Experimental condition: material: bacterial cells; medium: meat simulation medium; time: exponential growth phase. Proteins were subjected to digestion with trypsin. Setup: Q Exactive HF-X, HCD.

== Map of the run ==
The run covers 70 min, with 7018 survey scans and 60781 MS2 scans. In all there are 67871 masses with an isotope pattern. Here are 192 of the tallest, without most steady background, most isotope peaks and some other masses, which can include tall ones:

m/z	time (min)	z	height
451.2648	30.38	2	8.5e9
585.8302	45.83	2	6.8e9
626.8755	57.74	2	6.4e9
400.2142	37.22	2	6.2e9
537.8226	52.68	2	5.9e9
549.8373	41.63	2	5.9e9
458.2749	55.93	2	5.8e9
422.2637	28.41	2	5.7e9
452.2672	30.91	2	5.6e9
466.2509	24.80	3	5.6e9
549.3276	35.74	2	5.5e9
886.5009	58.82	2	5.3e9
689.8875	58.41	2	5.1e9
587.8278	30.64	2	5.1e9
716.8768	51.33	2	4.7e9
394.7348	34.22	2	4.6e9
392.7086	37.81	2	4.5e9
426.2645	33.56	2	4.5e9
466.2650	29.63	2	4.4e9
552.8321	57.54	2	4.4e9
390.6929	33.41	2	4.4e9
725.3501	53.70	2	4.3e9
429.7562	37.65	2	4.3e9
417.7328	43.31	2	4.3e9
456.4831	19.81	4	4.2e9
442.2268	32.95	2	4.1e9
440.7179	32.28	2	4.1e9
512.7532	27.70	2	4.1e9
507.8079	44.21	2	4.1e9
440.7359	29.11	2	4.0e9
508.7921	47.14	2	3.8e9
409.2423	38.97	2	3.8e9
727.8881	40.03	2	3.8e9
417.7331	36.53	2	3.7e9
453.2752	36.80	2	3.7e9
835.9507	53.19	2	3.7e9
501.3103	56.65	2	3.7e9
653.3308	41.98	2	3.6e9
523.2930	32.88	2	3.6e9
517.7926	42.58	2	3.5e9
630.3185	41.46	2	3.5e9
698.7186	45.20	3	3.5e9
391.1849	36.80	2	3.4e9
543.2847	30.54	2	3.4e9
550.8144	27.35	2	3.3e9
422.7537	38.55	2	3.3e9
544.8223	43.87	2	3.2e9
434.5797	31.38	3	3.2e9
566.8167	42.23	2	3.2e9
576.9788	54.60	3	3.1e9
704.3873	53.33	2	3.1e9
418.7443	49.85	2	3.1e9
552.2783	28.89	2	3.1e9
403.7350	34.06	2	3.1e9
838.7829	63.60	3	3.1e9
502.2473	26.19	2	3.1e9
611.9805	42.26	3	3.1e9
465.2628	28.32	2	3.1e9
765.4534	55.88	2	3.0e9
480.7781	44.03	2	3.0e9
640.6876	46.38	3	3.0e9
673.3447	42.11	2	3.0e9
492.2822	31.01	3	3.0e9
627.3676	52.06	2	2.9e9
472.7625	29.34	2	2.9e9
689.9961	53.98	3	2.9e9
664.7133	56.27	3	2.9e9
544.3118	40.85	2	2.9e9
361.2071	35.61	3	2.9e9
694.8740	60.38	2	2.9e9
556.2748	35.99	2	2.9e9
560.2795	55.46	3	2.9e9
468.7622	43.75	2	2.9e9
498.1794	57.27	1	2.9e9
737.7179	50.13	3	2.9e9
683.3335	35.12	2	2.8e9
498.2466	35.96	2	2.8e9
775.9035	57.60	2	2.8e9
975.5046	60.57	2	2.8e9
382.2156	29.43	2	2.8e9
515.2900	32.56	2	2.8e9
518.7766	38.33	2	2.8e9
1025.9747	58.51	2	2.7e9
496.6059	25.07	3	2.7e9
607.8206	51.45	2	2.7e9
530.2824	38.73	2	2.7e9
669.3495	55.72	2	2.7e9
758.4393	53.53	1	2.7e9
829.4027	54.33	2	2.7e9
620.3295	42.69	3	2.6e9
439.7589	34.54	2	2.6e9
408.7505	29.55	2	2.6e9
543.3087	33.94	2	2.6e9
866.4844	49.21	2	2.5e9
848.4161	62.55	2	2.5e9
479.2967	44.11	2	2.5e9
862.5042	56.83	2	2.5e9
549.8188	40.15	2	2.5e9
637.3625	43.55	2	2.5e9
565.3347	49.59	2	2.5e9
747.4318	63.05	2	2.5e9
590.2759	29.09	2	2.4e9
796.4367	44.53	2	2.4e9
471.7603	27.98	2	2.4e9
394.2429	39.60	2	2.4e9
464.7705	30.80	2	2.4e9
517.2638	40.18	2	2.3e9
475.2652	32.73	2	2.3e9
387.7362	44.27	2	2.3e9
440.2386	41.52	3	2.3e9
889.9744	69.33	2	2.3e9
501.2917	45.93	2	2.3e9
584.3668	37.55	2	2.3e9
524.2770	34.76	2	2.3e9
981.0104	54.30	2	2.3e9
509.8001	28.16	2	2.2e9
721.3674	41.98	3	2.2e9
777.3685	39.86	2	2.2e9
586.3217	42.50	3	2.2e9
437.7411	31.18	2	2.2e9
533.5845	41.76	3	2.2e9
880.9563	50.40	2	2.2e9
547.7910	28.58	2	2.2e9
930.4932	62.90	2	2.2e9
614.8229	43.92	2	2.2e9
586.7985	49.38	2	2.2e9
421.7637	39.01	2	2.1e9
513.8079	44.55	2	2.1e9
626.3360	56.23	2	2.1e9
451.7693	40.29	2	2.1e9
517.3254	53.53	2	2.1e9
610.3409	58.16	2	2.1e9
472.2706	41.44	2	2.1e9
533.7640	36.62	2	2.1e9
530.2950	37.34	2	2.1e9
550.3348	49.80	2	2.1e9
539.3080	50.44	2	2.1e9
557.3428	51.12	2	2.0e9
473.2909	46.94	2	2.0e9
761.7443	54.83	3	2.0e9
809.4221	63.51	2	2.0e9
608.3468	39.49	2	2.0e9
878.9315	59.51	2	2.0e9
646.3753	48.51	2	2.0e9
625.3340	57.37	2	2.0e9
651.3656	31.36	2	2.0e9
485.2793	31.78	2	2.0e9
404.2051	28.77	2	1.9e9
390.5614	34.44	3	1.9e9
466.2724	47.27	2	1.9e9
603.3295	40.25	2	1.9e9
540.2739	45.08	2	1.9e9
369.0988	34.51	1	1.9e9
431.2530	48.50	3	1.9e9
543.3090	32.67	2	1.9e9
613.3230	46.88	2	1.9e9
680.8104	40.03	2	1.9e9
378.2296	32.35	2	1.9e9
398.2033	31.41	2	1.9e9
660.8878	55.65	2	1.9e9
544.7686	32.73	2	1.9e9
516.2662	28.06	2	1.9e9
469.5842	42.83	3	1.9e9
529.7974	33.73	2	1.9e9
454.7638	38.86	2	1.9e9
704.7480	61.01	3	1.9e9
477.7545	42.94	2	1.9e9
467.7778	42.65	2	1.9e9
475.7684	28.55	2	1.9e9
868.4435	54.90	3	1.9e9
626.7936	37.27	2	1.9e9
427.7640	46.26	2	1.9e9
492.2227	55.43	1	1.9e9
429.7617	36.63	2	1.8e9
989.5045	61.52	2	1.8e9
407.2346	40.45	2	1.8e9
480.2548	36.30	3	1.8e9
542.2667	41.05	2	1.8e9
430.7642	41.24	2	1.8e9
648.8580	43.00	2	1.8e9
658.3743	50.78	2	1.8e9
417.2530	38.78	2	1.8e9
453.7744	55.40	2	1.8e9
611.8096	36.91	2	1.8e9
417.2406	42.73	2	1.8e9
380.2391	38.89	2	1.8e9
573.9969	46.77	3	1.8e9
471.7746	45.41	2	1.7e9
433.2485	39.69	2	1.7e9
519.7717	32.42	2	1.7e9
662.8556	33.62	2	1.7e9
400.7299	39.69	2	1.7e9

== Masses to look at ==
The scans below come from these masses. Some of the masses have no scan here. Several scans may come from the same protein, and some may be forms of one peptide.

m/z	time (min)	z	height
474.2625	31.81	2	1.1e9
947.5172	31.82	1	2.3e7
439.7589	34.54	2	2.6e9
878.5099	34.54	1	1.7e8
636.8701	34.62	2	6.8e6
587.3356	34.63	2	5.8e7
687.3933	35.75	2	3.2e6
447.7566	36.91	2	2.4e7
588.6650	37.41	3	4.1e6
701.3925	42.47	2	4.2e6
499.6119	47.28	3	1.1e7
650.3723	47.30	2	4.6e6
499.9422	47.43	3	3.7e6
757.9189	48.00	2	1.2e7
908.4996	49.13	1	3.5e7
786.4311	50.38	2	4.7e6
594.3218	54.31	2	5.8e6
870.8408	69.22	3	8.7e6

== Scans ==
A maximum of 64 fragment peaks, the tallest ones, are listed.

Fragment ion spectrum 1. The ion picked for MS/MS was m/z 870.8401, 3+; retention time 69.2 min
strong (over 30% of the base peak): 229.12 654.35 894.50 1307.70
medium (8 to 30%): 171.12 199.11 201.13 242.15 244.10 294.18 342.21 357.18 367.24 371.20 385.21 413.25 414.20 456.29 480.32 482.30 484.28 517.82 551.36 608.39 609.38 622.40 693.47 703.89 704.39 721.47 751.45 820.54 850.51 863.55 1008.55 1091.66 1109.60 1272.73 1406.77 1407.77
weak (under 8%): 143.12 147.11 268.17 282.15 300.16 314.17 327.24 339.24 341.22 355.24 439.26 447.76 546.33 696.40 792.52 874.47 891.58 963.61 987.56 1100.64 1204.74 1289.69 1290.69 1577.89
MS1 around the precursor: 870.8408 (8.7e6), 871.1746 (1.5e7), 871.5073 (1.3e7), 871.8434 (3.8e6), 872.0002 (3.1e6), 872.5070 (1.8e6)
Best match: VELAAPLGVLAGIVPTTNPTSTTIFK (confidence 99%)
From: Aldehyde-alcohol dehydrogenase (adhE, A0ABS7V234)
Ion assignments: 143.12 internal LG-CO; 147.11 y1; 171.12 internal LG; 199.11 internal PT; 201.13 a2; 229.12 b2; 242.15 internal LAG; 268.17 internal PLG; 282.15 internal PTT-H2O; 294.18 y2; 300.16 internal PTT; 314.17 internal ELA; 341.22 internal GVLA; 342.21 b3; 355.24 internal LAGI; 413.25 b4; 447.76 y8^2; 456.29 a5; 480.32 internal PLGVL; 484.28 b5; 551.36 internal PLGVLA; 654.35 y12^2; 696.40 y6; 703.89 y13^2; 704.39 y13^2 13C; 751.45 b8; 850.51 b9; 894.50 y8; 963.61 b10; 1008.55 y9; 1091.66 b12; 1109.60 y10; 1204.74 b13; 1289.69 y12-H2O; 1290.69 y12-H2O 13C; 1307.70 y12; 1406.77 y13; 1407.77 y13 13C
Likely co-fragmented peptide: NELITALLTAEQALNK (2+), giving 244.10 b2; 357.18 b3; 874.47 y8; 987.56 y9; 1100.64 y10; 1272.73 y12

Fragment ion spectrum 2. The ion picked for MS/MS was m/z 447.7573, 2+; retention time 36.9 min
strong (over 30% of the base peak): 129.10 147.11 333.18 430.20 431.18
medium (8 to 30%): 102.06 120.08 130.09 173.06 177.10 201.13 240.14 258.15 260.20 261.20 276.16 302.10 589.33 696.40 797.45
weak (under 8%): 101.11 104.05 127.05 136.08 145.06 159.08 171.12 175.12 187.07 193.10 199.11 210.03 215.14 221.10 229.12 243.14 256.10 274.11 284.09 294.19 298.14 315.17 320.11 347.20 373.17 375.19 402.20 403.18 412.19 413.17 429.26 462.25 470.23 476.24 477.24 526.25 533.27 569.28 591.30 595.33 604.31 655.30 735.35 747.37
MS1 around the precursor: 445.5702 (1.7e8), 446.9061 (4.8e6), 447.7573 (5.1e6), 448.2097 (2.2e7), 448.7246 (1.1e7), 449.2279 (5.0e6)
Relative to scan 1, this peptide measures about 1716.00 Da lighter. The peaks in common include scan 1's y1, y2 and y6.
Best match: PTSTTIFK (confidence 95%)
From: Aldehyde-alcohol dehydrogenase (adhE, A0ABS7V234)
Ion assignments: 101.11 imm K; 120.08 imm F; 129.10 y1-H2O; 130.09 y1-NH3; 147.11 y1; 171.12 a2; 199.11 b2; 258.15 a3; 294.19 y2; 470.23 b5-H2O; 696.40 y6; 797.45 y7

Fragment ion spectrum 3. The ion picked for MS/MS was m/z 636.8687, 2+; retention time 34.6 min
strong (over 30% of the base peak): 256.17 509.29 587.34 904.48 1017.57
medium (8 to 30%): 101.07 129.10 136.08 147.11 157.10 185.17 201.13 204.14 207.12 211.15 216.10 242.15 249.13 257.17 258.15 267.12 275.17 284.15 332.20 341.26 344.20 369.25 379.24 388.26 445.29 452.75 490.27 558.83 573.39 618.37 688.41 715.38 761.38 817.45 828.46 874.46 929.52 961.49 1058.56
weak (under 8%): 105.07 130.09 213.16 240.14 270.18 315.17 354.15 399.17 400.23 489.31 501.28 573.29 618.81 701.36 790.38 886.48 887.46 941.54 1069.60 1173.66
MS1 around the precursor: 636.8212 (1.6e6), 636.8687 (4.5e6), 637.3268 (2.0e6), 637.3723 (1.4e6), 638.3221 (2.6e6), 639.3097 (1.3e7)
Best match: VGVISEDKIQGK (confidence 99%)
From: Aldehyde-alcohol dehydrogenase (adhE, A0ABS7V234)
Ion assignments: 101.07 imm Q; 129.10 a2; 130.09 y1-NH3; 147.11 y1; 157.10 b2; 185.17 internal VI-CO; 201.13 internal IS; 204.14 y2; 213.16 internal VI; 242.15 internal IQ; 256.17 b3; 270.18 internal GVI; 315.17 y3-NH3; 332.20 y3; 341.26 a4; 369.25 b4; 445.29 y4; 452.75 y8^2; 509.29 y9^2; 558.83 y10^2; 587.34 y11^2; 688.41 y6; 817.45 y7; 828.46 b8; 886.48 y8-H2O; 887.46 y8-NH3; 904.48 y8; 941.54 b9; 1017.57 y9; 1069.60 b10; 1173.66 y11

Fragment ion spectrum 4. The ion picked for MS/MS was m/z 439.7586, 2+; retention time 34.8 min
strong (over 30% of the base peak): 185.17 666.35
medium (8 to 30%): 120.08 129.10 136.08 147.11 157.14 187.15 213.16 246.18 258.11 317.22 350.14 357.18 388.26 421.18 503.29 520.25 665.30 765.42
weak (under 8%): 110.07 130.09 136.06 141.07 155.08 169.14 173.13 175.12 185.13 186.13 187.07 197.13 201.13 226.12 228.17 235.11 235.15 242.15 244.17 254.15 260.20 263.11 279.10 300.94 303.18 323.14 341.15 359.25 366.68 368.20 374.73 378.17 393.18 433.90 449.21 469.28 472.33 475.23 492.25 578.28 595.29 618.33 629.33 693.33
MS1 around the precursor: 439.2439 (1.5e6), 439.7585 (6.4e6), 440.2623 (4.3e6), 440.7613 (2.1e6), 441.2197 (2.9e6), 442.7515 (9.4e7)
Best match: IVYDAAVK (confidence 99%)
From: Aldehyde-alcohol dehydrogenase (adhE, A0ABS7V234)
Ion assignments: 129.10 y1-H2O; 130.09 y1-NH3; 136.08 imm Y; 147.11 y1; 185.17 a2; 187.07 internal DA; 213.16 b2; 228.17 y2-H2O; 242.15 internal AAV; 246.18 y2; 258.11 internal DAA; 279.10 internal YD; 317.22 y3; 350.14 internal YDA; 357.18 internal DAAV; 378.17 internal VYD; 388.26 y4; 421.18 internal YDAA; 449.21 internal VYDA; 503.29 y5; 666.35 y6; 765.42 y7

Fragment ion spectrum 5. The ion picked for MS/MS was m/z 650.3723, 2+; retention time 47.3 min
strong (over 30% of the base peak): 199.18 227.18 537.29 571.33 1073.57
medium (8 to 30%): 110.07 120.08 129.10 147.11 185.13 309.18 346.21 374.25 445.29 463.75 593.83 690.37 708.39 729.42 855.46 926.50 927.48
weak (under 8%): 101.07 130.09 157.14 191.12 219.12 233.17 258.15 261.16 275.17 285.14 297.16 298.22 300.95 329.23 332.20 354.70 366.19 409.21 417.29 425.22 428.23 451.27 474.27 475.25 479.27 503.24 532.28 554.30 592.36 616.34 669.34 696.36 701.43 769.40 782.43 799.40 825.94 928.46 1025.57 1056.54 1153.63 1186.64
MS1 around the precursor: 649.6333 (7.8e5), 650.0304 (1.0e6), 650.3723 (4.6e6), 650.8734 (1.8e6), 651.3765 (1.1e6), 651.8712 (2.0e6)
Best match: IIFAFHPQAQK (confidence 99%)
From: Aldehyde-alcohol dehydrogenase (adhE, A0ABS7V234)
Ion assignments: 101.07 imm Q; 110.07 imm H; 120.08 imm F; 129.10 y1-H2O; 130.09 y1-NH3; 147.11 y1; 191.12 internal FA-CO; 199.18 a2; 219.12 internal FA; 227.18 b2; 233.17 internal IF-CO; 258.15 y2-NH3; 261.16 internal IF; 275.17 y2; 285.14 internal FH; 332.20 internal IFA; 346.21 y3; 354.70 y6^2; 366.19 internal FAF; 374.25 b3; 417.29 a4; 425.22 internal PQAQ; 428.23 y7^2; 445.29 b4; 463.75 y8^2; 474.27 y4; 479.27 internal IFAF; 503.24 internal FAFH; 537.29 y9^2; 554.30 y5-NH3; 571.33 y5; 592.36 b5; 593.83 y10^2; 701.43 a6; 708.39 y6; 729.42 b6; 855.46 y7; 926.50 y8; 1025.57 b9; 1056.54 y9-NH3; 1073.57 y9; 1153.63 b10; 1186.64 y10

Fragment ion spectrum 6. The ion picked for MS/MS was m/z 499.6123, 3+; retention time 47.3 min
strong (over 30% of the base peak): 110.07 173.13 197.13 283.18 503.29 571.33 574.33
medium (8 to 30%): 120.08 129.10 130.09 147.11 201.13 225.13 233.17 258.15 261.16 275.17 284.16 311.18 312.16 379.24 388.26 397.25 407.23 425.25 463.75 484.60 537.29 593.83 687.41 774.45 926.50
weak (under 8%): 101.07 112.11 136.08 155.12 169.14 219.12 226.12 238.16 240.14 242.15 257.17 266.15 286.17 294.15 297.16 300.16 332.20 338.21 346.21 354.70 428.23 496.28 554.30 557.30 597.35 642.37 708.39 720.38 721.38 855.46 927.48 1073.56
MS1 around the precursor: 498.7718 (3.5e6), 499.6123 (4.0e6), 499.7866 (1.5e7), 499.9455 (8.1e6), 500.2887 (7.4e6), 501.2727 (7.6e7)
Compared with scan 5, this peptide measures about 197.09 Da heavier. The peaks in common include that scan's y3, y6, y6^2, y7, y7^2, y9, y9^2 and y10^2. Shifted by that mass: scan 5's b3 to 571.33 (b5 here), b4 to 642.37 (b6 here), b6 to 926.50 (b8 here).
Best match: NT[-18.0106]IIFAFHPQAQK (confidence 85%)
From: Aldehyde-alcohol dehydrogenase (adhE, A0ABS7V234)
Ion assignments: 101.07 imm Q; 110.07 imm H; 120.08 imm F; 129.10 y1-H2O; 130.09 y1-NH3; 147.11 y1; 169.14 internal T[-18.0106]I-CO; 197.13 internal T[-18.0106]I; 219.12 internal FA; 226.12 internal PQ; 233.17 internal IF-CO; 257.17 y2-H2O; 258.15 y2-NH3; 261.16 internal IF; 275.17 y2; 283.18 a3; 286.17 y5^2; 294.15 b3-NH3; 297.16 internal PQA; 311.18 b3; 332.20 internal IFA; 346.21 y3; 354.70 y6^2; 407.23 b4-NH3; 428.23 y7^2; 463.75 b8^2; 537.29 y9^2; 554.30 b5-NH3; 571.33 b5; 593.83 y10^2; 642.37 b6; 708.39 y6; 855.46 y7; 926.50 b8; 1073.56 y9

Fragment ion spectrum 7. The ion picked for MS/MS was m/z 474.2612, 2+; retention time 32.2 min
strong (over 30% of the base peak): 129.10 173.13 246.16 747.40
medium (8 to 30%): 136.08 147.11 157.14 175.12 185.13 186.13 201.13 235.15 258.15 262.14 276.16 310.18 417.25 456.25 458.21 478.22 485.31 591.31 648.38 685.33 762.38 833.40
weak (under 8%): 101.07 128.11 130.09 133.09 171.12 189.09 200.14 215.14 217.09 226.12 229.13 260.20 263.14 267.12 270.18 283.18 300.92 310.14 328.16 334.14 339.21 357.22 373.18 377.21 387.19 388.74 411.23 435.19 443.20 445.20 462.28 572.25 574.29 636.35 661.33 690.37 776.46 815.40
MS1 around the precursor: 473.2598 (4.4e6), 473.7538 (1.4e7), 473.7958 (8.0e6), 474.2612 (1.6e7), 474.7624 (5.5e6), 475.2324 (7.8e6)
Best match: TVGVISEDK (confidence 99%)
From: Aldehyde-alcohol dehydrogenase (adhE, A0ABS7V234)
Ion assignments: 129.10 y1-H2O; 130.09 y1-NH3; 147.11 y1; 173.13 a2; 201.13 b2; 258.15 b3; 262.14 y2; 270.18 internal GVI; 339.21 b4-H2O; 357.22 b4; 373.18 y3-H2O; 445.20 internal ISED; 478.22 y4; 591.31 y5; 747.40 y7

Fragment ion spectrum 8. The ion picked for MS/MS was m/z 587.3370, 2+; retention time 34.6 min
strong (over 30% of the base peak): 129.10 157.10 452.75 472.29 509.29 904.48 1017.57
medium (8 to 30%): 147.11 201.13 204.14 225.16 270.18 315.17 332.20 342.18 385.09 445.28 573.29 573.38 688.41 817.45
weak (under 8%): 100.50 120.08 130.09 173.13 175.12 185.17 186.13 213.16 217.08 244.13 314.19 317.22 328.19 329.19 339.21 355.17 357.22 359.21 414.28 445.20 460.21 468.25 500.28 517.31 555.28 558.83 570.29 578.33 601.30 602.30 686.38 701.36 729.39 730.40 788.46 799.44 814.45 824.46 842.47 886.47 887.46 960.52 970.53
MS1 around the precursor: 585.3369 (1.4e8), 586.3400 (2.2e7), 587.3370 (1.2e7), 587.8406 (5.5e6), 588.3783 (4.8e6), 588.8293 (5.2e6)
Against scan 3, the neutral mass is about 99.06 Da lighter. The two peak together, so the shorter may have broken off the longer in the ion source. Recurring here: that scan's y4, y6, y7, y8, y8^2, y9, y9^2 and y10^2. Moved by the same mass: scan 3's b4 to 270.18 (b3 here), b8 to 729.39 (b7 here), b9 to 842.47 (b8 here), b10 to 970.53 (b9 here).
Best match: GVISEDKIQGK (confidence 99%)
From: Aldehyde-alcohol dehydrogenase (adhE, A0ABS7V234)
Ion assignments: 129.10 a2; 130.09 y1-NH3; 147.11 y1; 157.10 b2; 173.13 internal IS-CO; 185.17 internal VI-CO; 186.13 y2-H2O; 201.13 internal IS; 204.14 y2; 213.16 internal VI; 217.08 internal SE; 244.13 internal DK; 270.18 b3; 314.19 y3-H2O; 315.17 y3-NH3; 332.20 y3; 339.21 b4-H2O; 357.22 b4; 445.20 internal ISED; 445.28 y4; 452.75 y8^2; 460.21 internal SEDK; 468.25 b5-H2O; 500.28 y9-H2O^2; 509.29 y9^2; 558.83 y10^2; 573.29 a6; 573.38 y5; 578.33 precursor-H2O^2; 601.30 b6; 688.41 y6; 729.39 b7; 799.44 y7-H2O; 817.45 y7; 824.46 b8-H2O; 842.47 b8; 886.47 y8-H2O; 887.46 y8-NH3; 904.48 y8; 970.53 b9; 1017.57 y9

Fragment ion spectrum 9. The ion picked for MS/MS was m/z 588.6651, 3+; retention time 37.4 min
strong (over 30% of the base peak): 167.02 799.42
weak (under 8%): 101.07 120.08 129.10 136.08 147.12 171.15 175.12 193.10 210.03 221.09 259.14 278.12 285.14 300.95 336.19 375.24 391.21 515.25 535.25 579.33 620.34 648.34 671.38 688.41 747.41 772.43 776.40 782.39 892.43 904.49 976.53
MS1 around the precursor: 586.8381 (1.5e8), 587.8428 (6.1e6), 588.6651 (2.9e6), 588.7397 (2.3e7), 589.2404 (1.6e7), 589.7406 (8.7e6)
Against scan 3, the neutral mass is about 491.25 Da heavier. Shared peaks include scan 3's y1, y6 and y8. Shifted by that mass: that scan's b2 to 648.34 (b6 here), b3 to 747.41 (b7 here).
Best match: FDKTVGVISEDKIQGK (confidence 90%)
From: Aldehyde-alcohol dehydrogenase (adhE, A0ABS7V234)
Ion assignments: 101.07 imm Q; 120.08 imm F; 129.10 y1-H2O; 147.12 y1; 336.19 y6-NH3^2; 391.21 b3; 648.34 b6; 671.38 y6-NH3; 688.41 y6; 747.41 b7; 904.49 y8

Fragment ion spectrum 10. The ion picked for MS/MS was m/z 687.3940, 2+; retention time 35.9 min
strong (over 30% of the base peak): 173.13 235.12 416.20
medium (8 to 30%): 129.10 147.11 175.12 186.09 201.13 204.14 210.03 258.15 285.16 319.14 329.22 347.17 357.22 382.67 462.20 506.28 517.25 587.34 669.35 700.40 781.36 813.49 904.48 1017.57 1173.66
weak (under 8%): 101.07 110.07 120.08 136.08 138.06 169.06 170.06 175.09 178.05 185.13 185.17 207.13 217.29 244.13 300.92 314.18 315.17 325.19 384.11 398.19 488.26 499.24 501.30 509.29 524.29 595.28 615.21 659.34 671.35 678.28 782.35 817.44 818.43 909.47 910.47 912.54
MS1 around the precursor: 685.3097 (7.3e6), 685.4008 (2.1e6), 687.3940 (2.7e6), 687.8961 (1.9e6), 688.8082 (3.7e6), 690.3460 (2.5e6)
Compared with scan 3, the neutral mass is about 101.05 Da heavier. The peaks in common include that scan's y1, y2, y8, y9, y9^2, y11 and y11^2. Moved by the same mass: scan 3's b2 to 258.15 (b3 here), b3 to 357.22 (b4 here).
Best match: TVGVISEDKIQGK (confidence 99%)
From: Aldehyde-alcohol dehydrogenase (adhE, A0ABS7V234)
Ion assignments: 101.07 imm Q; 129.10 y1-H2O; 147.11 y1; 173.13 a2; 201.13 b2; 204.14 y2; 258.15 b3; 315.17 y3-NH3; 329.22 a4; 357.22 b4; 509.29 y9^2; 587.34 y11^2; 904.48 y8; 1017.57 y9; 1173.66 y11

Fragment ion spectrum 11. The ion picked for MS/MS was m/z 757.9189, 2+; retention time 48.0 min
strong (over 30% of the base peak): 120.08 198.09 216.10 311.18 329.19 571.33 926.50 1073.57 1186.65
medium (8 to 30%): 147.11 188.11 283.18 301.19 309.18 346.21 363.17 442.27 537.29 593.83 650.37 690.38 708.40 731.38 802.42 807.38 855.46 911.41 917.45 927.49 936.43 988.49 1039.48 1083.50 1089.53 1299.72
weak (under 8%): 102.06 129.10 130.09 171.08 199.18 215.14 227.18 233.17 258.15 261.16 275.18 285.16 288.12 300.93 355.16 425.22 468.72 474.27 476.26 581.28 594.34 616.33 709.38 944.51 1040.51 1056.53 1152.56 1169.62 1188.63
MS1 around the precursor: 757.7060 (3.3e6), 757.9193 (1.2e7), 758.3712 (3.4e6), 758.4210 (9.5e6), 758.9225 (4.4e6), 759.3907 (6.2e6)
Against scan 6, the neutral mass is about 18.01 Da heavier. Shared peaks include that scan's y1, y2, y3, y7, y9, y9^2 and y10^2. Shifted by that mass: that scan's b3 to 329.19, b8 to 944.51.
Best match: NTIIFAFHPQAQK (confidence 99%)
From: Aldehyde-alcohol dehydrogenase (adhE, A0ABS7V234)
Ion assignments: 120.08 imm F; 129.10 y1-H2O; 130.09 y1-NH3; 147.11 y1; 188.11 a2; 198.09 b2-H2O; 199.18 internal II-CO; 215.14 internal TI; 216.10 b2; 227.18 internal II; 233.17 internal IF-CO; 258.15 y2-NH3; 261.16 internal IF; 275.18 y2; 301.19 a3; 311.18 b3-H2O; 329.19 b3; 346.21 y3; 442.27 b4; 474.27 y4; 537.29 y9^2; 571.33 y5; 593.83 y10^2; 650.37 y11^2; 855.46 y7; 926.50 y8; 927.49 b8-NH3; 944.51 b8; 1056.53 y9-NH3; 1073.57 y9; 1169.62 b10; 1186.65 y10
Likely co-fragmented peptide: NNHIDNVEFVTADAPEQMVK (3+), giving 731.38 y6; 802.42 y7; 807.38 b7; 917.45 y8; 936.43 b8; 988.49 y9; 1083.50 b9; 1089.53 y10

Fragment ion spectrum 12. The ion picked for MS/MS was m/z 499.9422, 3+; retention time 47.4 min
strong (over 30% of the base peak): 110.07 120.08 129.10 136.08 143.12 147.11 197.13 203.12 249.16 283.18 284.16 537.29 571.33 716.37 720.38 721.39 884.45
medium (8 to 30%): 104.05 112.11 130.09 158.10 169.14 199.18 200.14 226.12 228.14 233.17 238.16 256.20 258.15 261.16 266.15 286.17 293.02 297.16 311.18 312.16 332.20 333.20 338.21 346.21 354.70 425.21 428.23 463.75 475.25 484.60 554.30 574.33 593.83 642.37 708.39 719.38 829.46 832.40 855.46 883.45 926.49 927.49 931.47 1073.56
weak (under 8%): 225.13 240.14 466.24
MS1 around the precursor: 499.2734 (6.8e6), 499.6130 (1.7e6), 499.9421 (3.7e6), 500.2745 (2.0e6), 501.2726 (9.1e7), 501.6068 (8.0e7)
Compared with scan 11, this peptide measures about 17.02 Da lighter. Shared peaks include that scan's y1, y3, y5, y7, y8, y9, y9^2 and y10^2. Shifted by that mass: scan 11's b8 to 927.49.
Best match: N[-17.0265]TIIFAFHPQAQK (confidence 70%)
From: Aldehyde-alcohol dehydrogenase (adhE, A0ABS7V234), if the peptide is right
Ion assignments: 110.07 imm H; 120.08 imm F; 129.10 y1-H2O; 130.09 y1-NH3; 147.11 y1; 226.12 internal PQ; 233.17 internal IF-CO; 258.15 y2-NH3; 261.16 internal IF; 284.16 a3; 286.17 y5^2; 297.16 internal PQA; 312.16 b3; 332.20 internal IFA; 346.21 y3; 354.70 y6^2; 428.23 y7^2; 463.75 y8^2; 537.29 y9^2; 554.30 b5-H2O; 571.33 y5; 593.83 y10^2; 708.39 y6; 855.46 y7; 926.49 y8; 927.49 b8; 1073.56 y9

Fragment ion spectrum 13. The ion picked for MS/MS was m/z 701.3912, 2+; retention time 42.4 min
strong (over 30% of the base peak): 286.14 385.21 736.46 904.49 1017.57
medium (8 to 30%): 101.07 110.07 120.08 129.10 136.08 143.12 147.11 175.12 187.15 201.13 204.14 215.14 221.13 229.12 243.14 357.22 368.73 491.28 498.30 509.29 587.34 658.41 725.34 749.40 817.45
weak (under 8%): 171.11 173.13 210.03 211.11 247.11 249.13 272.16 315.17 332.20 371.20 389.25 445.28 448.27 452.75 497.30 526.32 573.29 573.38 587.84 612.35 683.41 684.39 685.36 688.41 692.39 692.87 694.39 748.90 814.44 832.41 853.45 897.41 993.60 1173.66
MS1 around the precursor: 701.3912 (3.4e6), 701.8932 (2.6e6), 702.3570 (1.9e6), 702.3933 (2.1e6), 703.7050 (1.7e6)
Compared with scan 10, this peptide measures about 27.99 Da heavier. Shared peaks include scan 10's y1, y2, y8, y9, y9^2 and y11. Moved by the same mass: that scan's b2 to 229.12, b3 to 286.14, b4 to 385.21.
Best match: [+27.9949]-TVGVISEDKIQGK (confidence 75%); or T[+27.9949]VGVISEDKIQGK (confidence 15%)
Positional isomers that this scan does not fully resolve.
From: Aldehyde-alcohol dehydrogenase (adhE, A0ABS7V234)
Ion assignments (best match): 101.07 imm Q; 129.10 y1-H2O; 147.11 y1; 201.13 a2; 204.14 y2; 211.11 b2-H2O; 229.12 b2; 286.14 b3; 315.17 y3-NH3; 332.20 y3; 357.22 a4; 385.21 b4; 445.28 y4; 452.75 y8^2; 498.30 b5; 509.29 y9^2; 573.38 y5; 688.41 y6; 692.39 precursor-H2O^2; 692.87 precursor-NH3^2; 817.45 y7; 904.49 y8; 1017.57 y9; 1173.66 y11

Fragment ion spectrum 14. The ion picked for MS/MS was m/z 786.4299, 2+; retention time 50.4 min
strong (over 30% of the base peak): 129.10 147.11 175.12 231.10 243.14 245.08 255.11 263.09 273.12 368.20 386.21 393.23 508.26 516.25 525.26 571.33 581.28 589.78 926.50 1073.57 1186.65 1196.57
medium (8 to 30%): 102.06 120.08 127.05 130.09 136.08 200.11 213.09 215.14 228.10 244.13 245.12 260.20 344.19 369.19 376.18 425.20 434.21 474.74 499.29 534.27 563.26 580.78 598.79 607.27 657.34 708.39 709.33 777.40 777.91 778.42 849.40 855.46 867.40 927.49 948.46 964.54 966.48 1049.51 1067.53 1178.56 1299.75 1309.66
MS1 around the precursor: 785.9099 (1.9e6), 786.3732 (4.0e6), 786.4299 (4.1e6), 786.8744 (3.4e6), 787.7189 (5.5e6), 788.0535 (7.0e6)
Compared with scan 11, the neutral mass is about 57.02 Da heavier. The peaks in common include scan 11's y1, y5, y7, y8, y9 and y10. Shifted by that mass: that scan's b2 to 273.12, b3 to 386.21, b4 to 499.29.
Best match: [+57.0215]-NTIIFAFHPQAQK (confidence 65%)
From: Aldehyde-alcohol dehydrogenase (adhE, A0ABS7V234), if the peptide is right
Ion assignments: 120.08 imm F; 129.10 y1-H2O; 130.09 y1-NH3; 147.11 y1; 255.11 b2-H2O; 273.12 b2; 368.20 b3-H2O; 386.21 b3; 499.29 b4; 571.33 y5; 708.39 y6; 855.46 y7; 926.50 y8; 1073.57 y9; 1186.65 y10; 1299.75 y11

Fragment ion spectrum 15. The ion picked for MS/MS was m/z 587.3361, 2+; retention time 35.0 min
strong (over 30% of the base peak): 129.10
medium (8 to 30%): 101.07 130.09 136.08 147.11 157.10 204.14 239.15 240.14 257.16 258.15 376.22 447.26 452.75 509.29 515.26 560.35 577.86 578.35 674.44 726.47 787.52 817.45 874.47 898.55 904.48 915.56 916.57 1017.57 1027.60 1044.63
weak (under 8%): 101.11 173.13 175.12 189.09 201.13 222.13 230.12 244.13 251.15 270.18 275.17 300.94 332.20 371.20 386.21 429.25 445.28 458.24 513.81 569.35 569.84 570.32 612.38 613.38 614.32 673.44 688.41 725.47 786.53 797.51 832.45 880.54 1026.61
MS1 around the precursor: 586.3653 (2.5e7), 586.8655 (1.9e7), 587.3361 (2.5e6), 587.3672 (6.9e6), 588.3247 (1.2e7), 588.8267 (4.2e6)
Same precursor as scan 8 and at about the same time. Shared peaks include that scan's y3, y4, y6, y7, y8, y8^2, y9 and y9^2.
Best match: GVISEDKIQGK (confidence 99%)
From: Aldehyde-alcohol dehydrogenase (adhE, A0ABS7V234)
Ion assignments: 101.07 imm Q; 101.11 imm K; 129.10 a2; 130.09 y1-NH3; 147.11 y1; 157.10 b2; 204.14 y2; 270.18 b3; 332.20 y3; 445.28 y4; 452.75 y8^2; 509.29 y9^2; 688.41 y6; 817.45 y7; 904.48 y8; 1017.57 y9

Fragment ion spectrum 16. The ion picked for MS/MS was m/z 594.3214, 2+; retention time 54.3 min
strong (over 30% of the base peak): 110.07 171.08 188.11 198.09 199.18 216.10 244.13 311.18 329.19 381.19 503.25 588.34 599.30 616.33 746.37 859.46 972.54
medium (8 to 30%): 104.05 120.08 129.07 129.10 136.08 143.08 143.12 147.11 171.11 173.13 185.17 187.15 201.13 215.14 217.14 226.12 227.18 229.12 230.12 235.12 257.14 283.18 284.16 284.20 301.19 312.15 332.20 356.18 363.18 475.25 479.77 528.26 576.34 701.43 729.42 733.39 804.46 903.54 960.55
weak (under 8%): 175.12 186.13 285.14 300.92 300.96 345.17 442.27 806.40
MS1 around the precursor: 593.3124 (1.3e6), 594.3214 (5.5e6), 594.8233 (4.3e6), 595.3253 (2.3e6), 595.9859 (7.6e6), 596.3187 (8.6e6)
Relative to scan 11, this peptide measures about 327.19 Da lighter. Shared peaks include that scan's b2, b3 and b4. Shifted by that mass: scan 11's y5 to 244.13 (y2 here), y7 to 528.26 (y4 here), y8 to 599.30 (y5 here), y9 to 746.37 (y6 here), y10 to 859.46 (y7 here).
Best match: NTIIFAFHPQ (confidence 99%)
From: Aldehyde-alcohol dehydrogenase (adhE, A0ABS7V234)
Ion assignments: 110.07 imm H; 120.08 imm F; 129.07 y1-H2O; 187.15 internal TI-CO; 188.11 a2; 198.09 b2-H2O; 199.18 internal II-CO; 215.14 internal TI; 216.10 b2; 226.12 y2-H2O; 227.18 internal II; 235.12 internal HP; 244.13 y2; 257.14 internal FH-CO; 285.14 internal FH; 301.19 a3; 311.18 b3-H2O; 329.19 b3; 332.20 internal IFA; 356.18 internal AFH; 363.18 y3-H2O; 381.19 y3; 442.27 b4; 503.25 internal FAFH; 528.26 y4; 599.30 y5; 746.37 y6; 859.46 y7; 972.54 y8

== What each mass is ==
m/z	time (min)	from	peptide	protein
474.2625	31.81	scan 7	TVGVISEDK	adhE
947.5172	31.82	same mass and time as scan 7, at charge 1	TVGVISEDK	adhE
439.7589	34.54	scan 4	IVYDAAVK	adhE
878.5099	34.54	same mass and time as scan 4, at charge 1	IVYDAAVK	adhE
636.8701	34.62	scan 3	VGVISEDKIQGK	adhE
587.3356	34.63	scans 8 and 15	GVISEDKIQGK	adhE
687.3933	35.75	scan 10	TVGVISEDKIQGK	adhE
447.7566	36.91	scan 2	PTSTTIFK	adhE
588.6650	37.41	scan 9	FDKTVGVISEDKIQGK	adhE
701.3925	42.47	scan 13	[+27.9949]-TVGVISEDKIQGK (site uncertain)	adhE
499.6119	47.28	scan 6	NT[-18.0106]IIFAFHPQAQK	adhE
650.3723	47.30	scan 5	IIFAFHPQAQK	adhE
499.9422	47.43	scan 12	N[-17.0265]TIIFAFHPQAQK (uncertain)	adhE, if the peptide is right
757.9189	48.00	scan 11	NTIIFAFHPQAQK	adhE
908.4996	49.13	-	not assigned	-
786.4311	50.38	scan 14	[+57.0215]-NTIIFAFHPQAQK (uncertain)	adhE, if the peptide is right
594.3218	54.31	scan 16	NTIIFAFHPQ	adhE
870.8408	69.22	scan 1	VELAAPLGVLAGIVPTTNPTSTTIFK	adhE

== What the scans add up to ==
- Scans 1, 2, 3, 4, 5, 6, 7, 8, 9, 10, 11, 13, 15 and 16: 11 peptides of Aldehyde-alcohol dehydrogenase (adhE, A0ABS7V234). These scans cover residues 103-144, 153-165 and 173-180 of its 900 residues. Scans 12 and 14 may belong here too.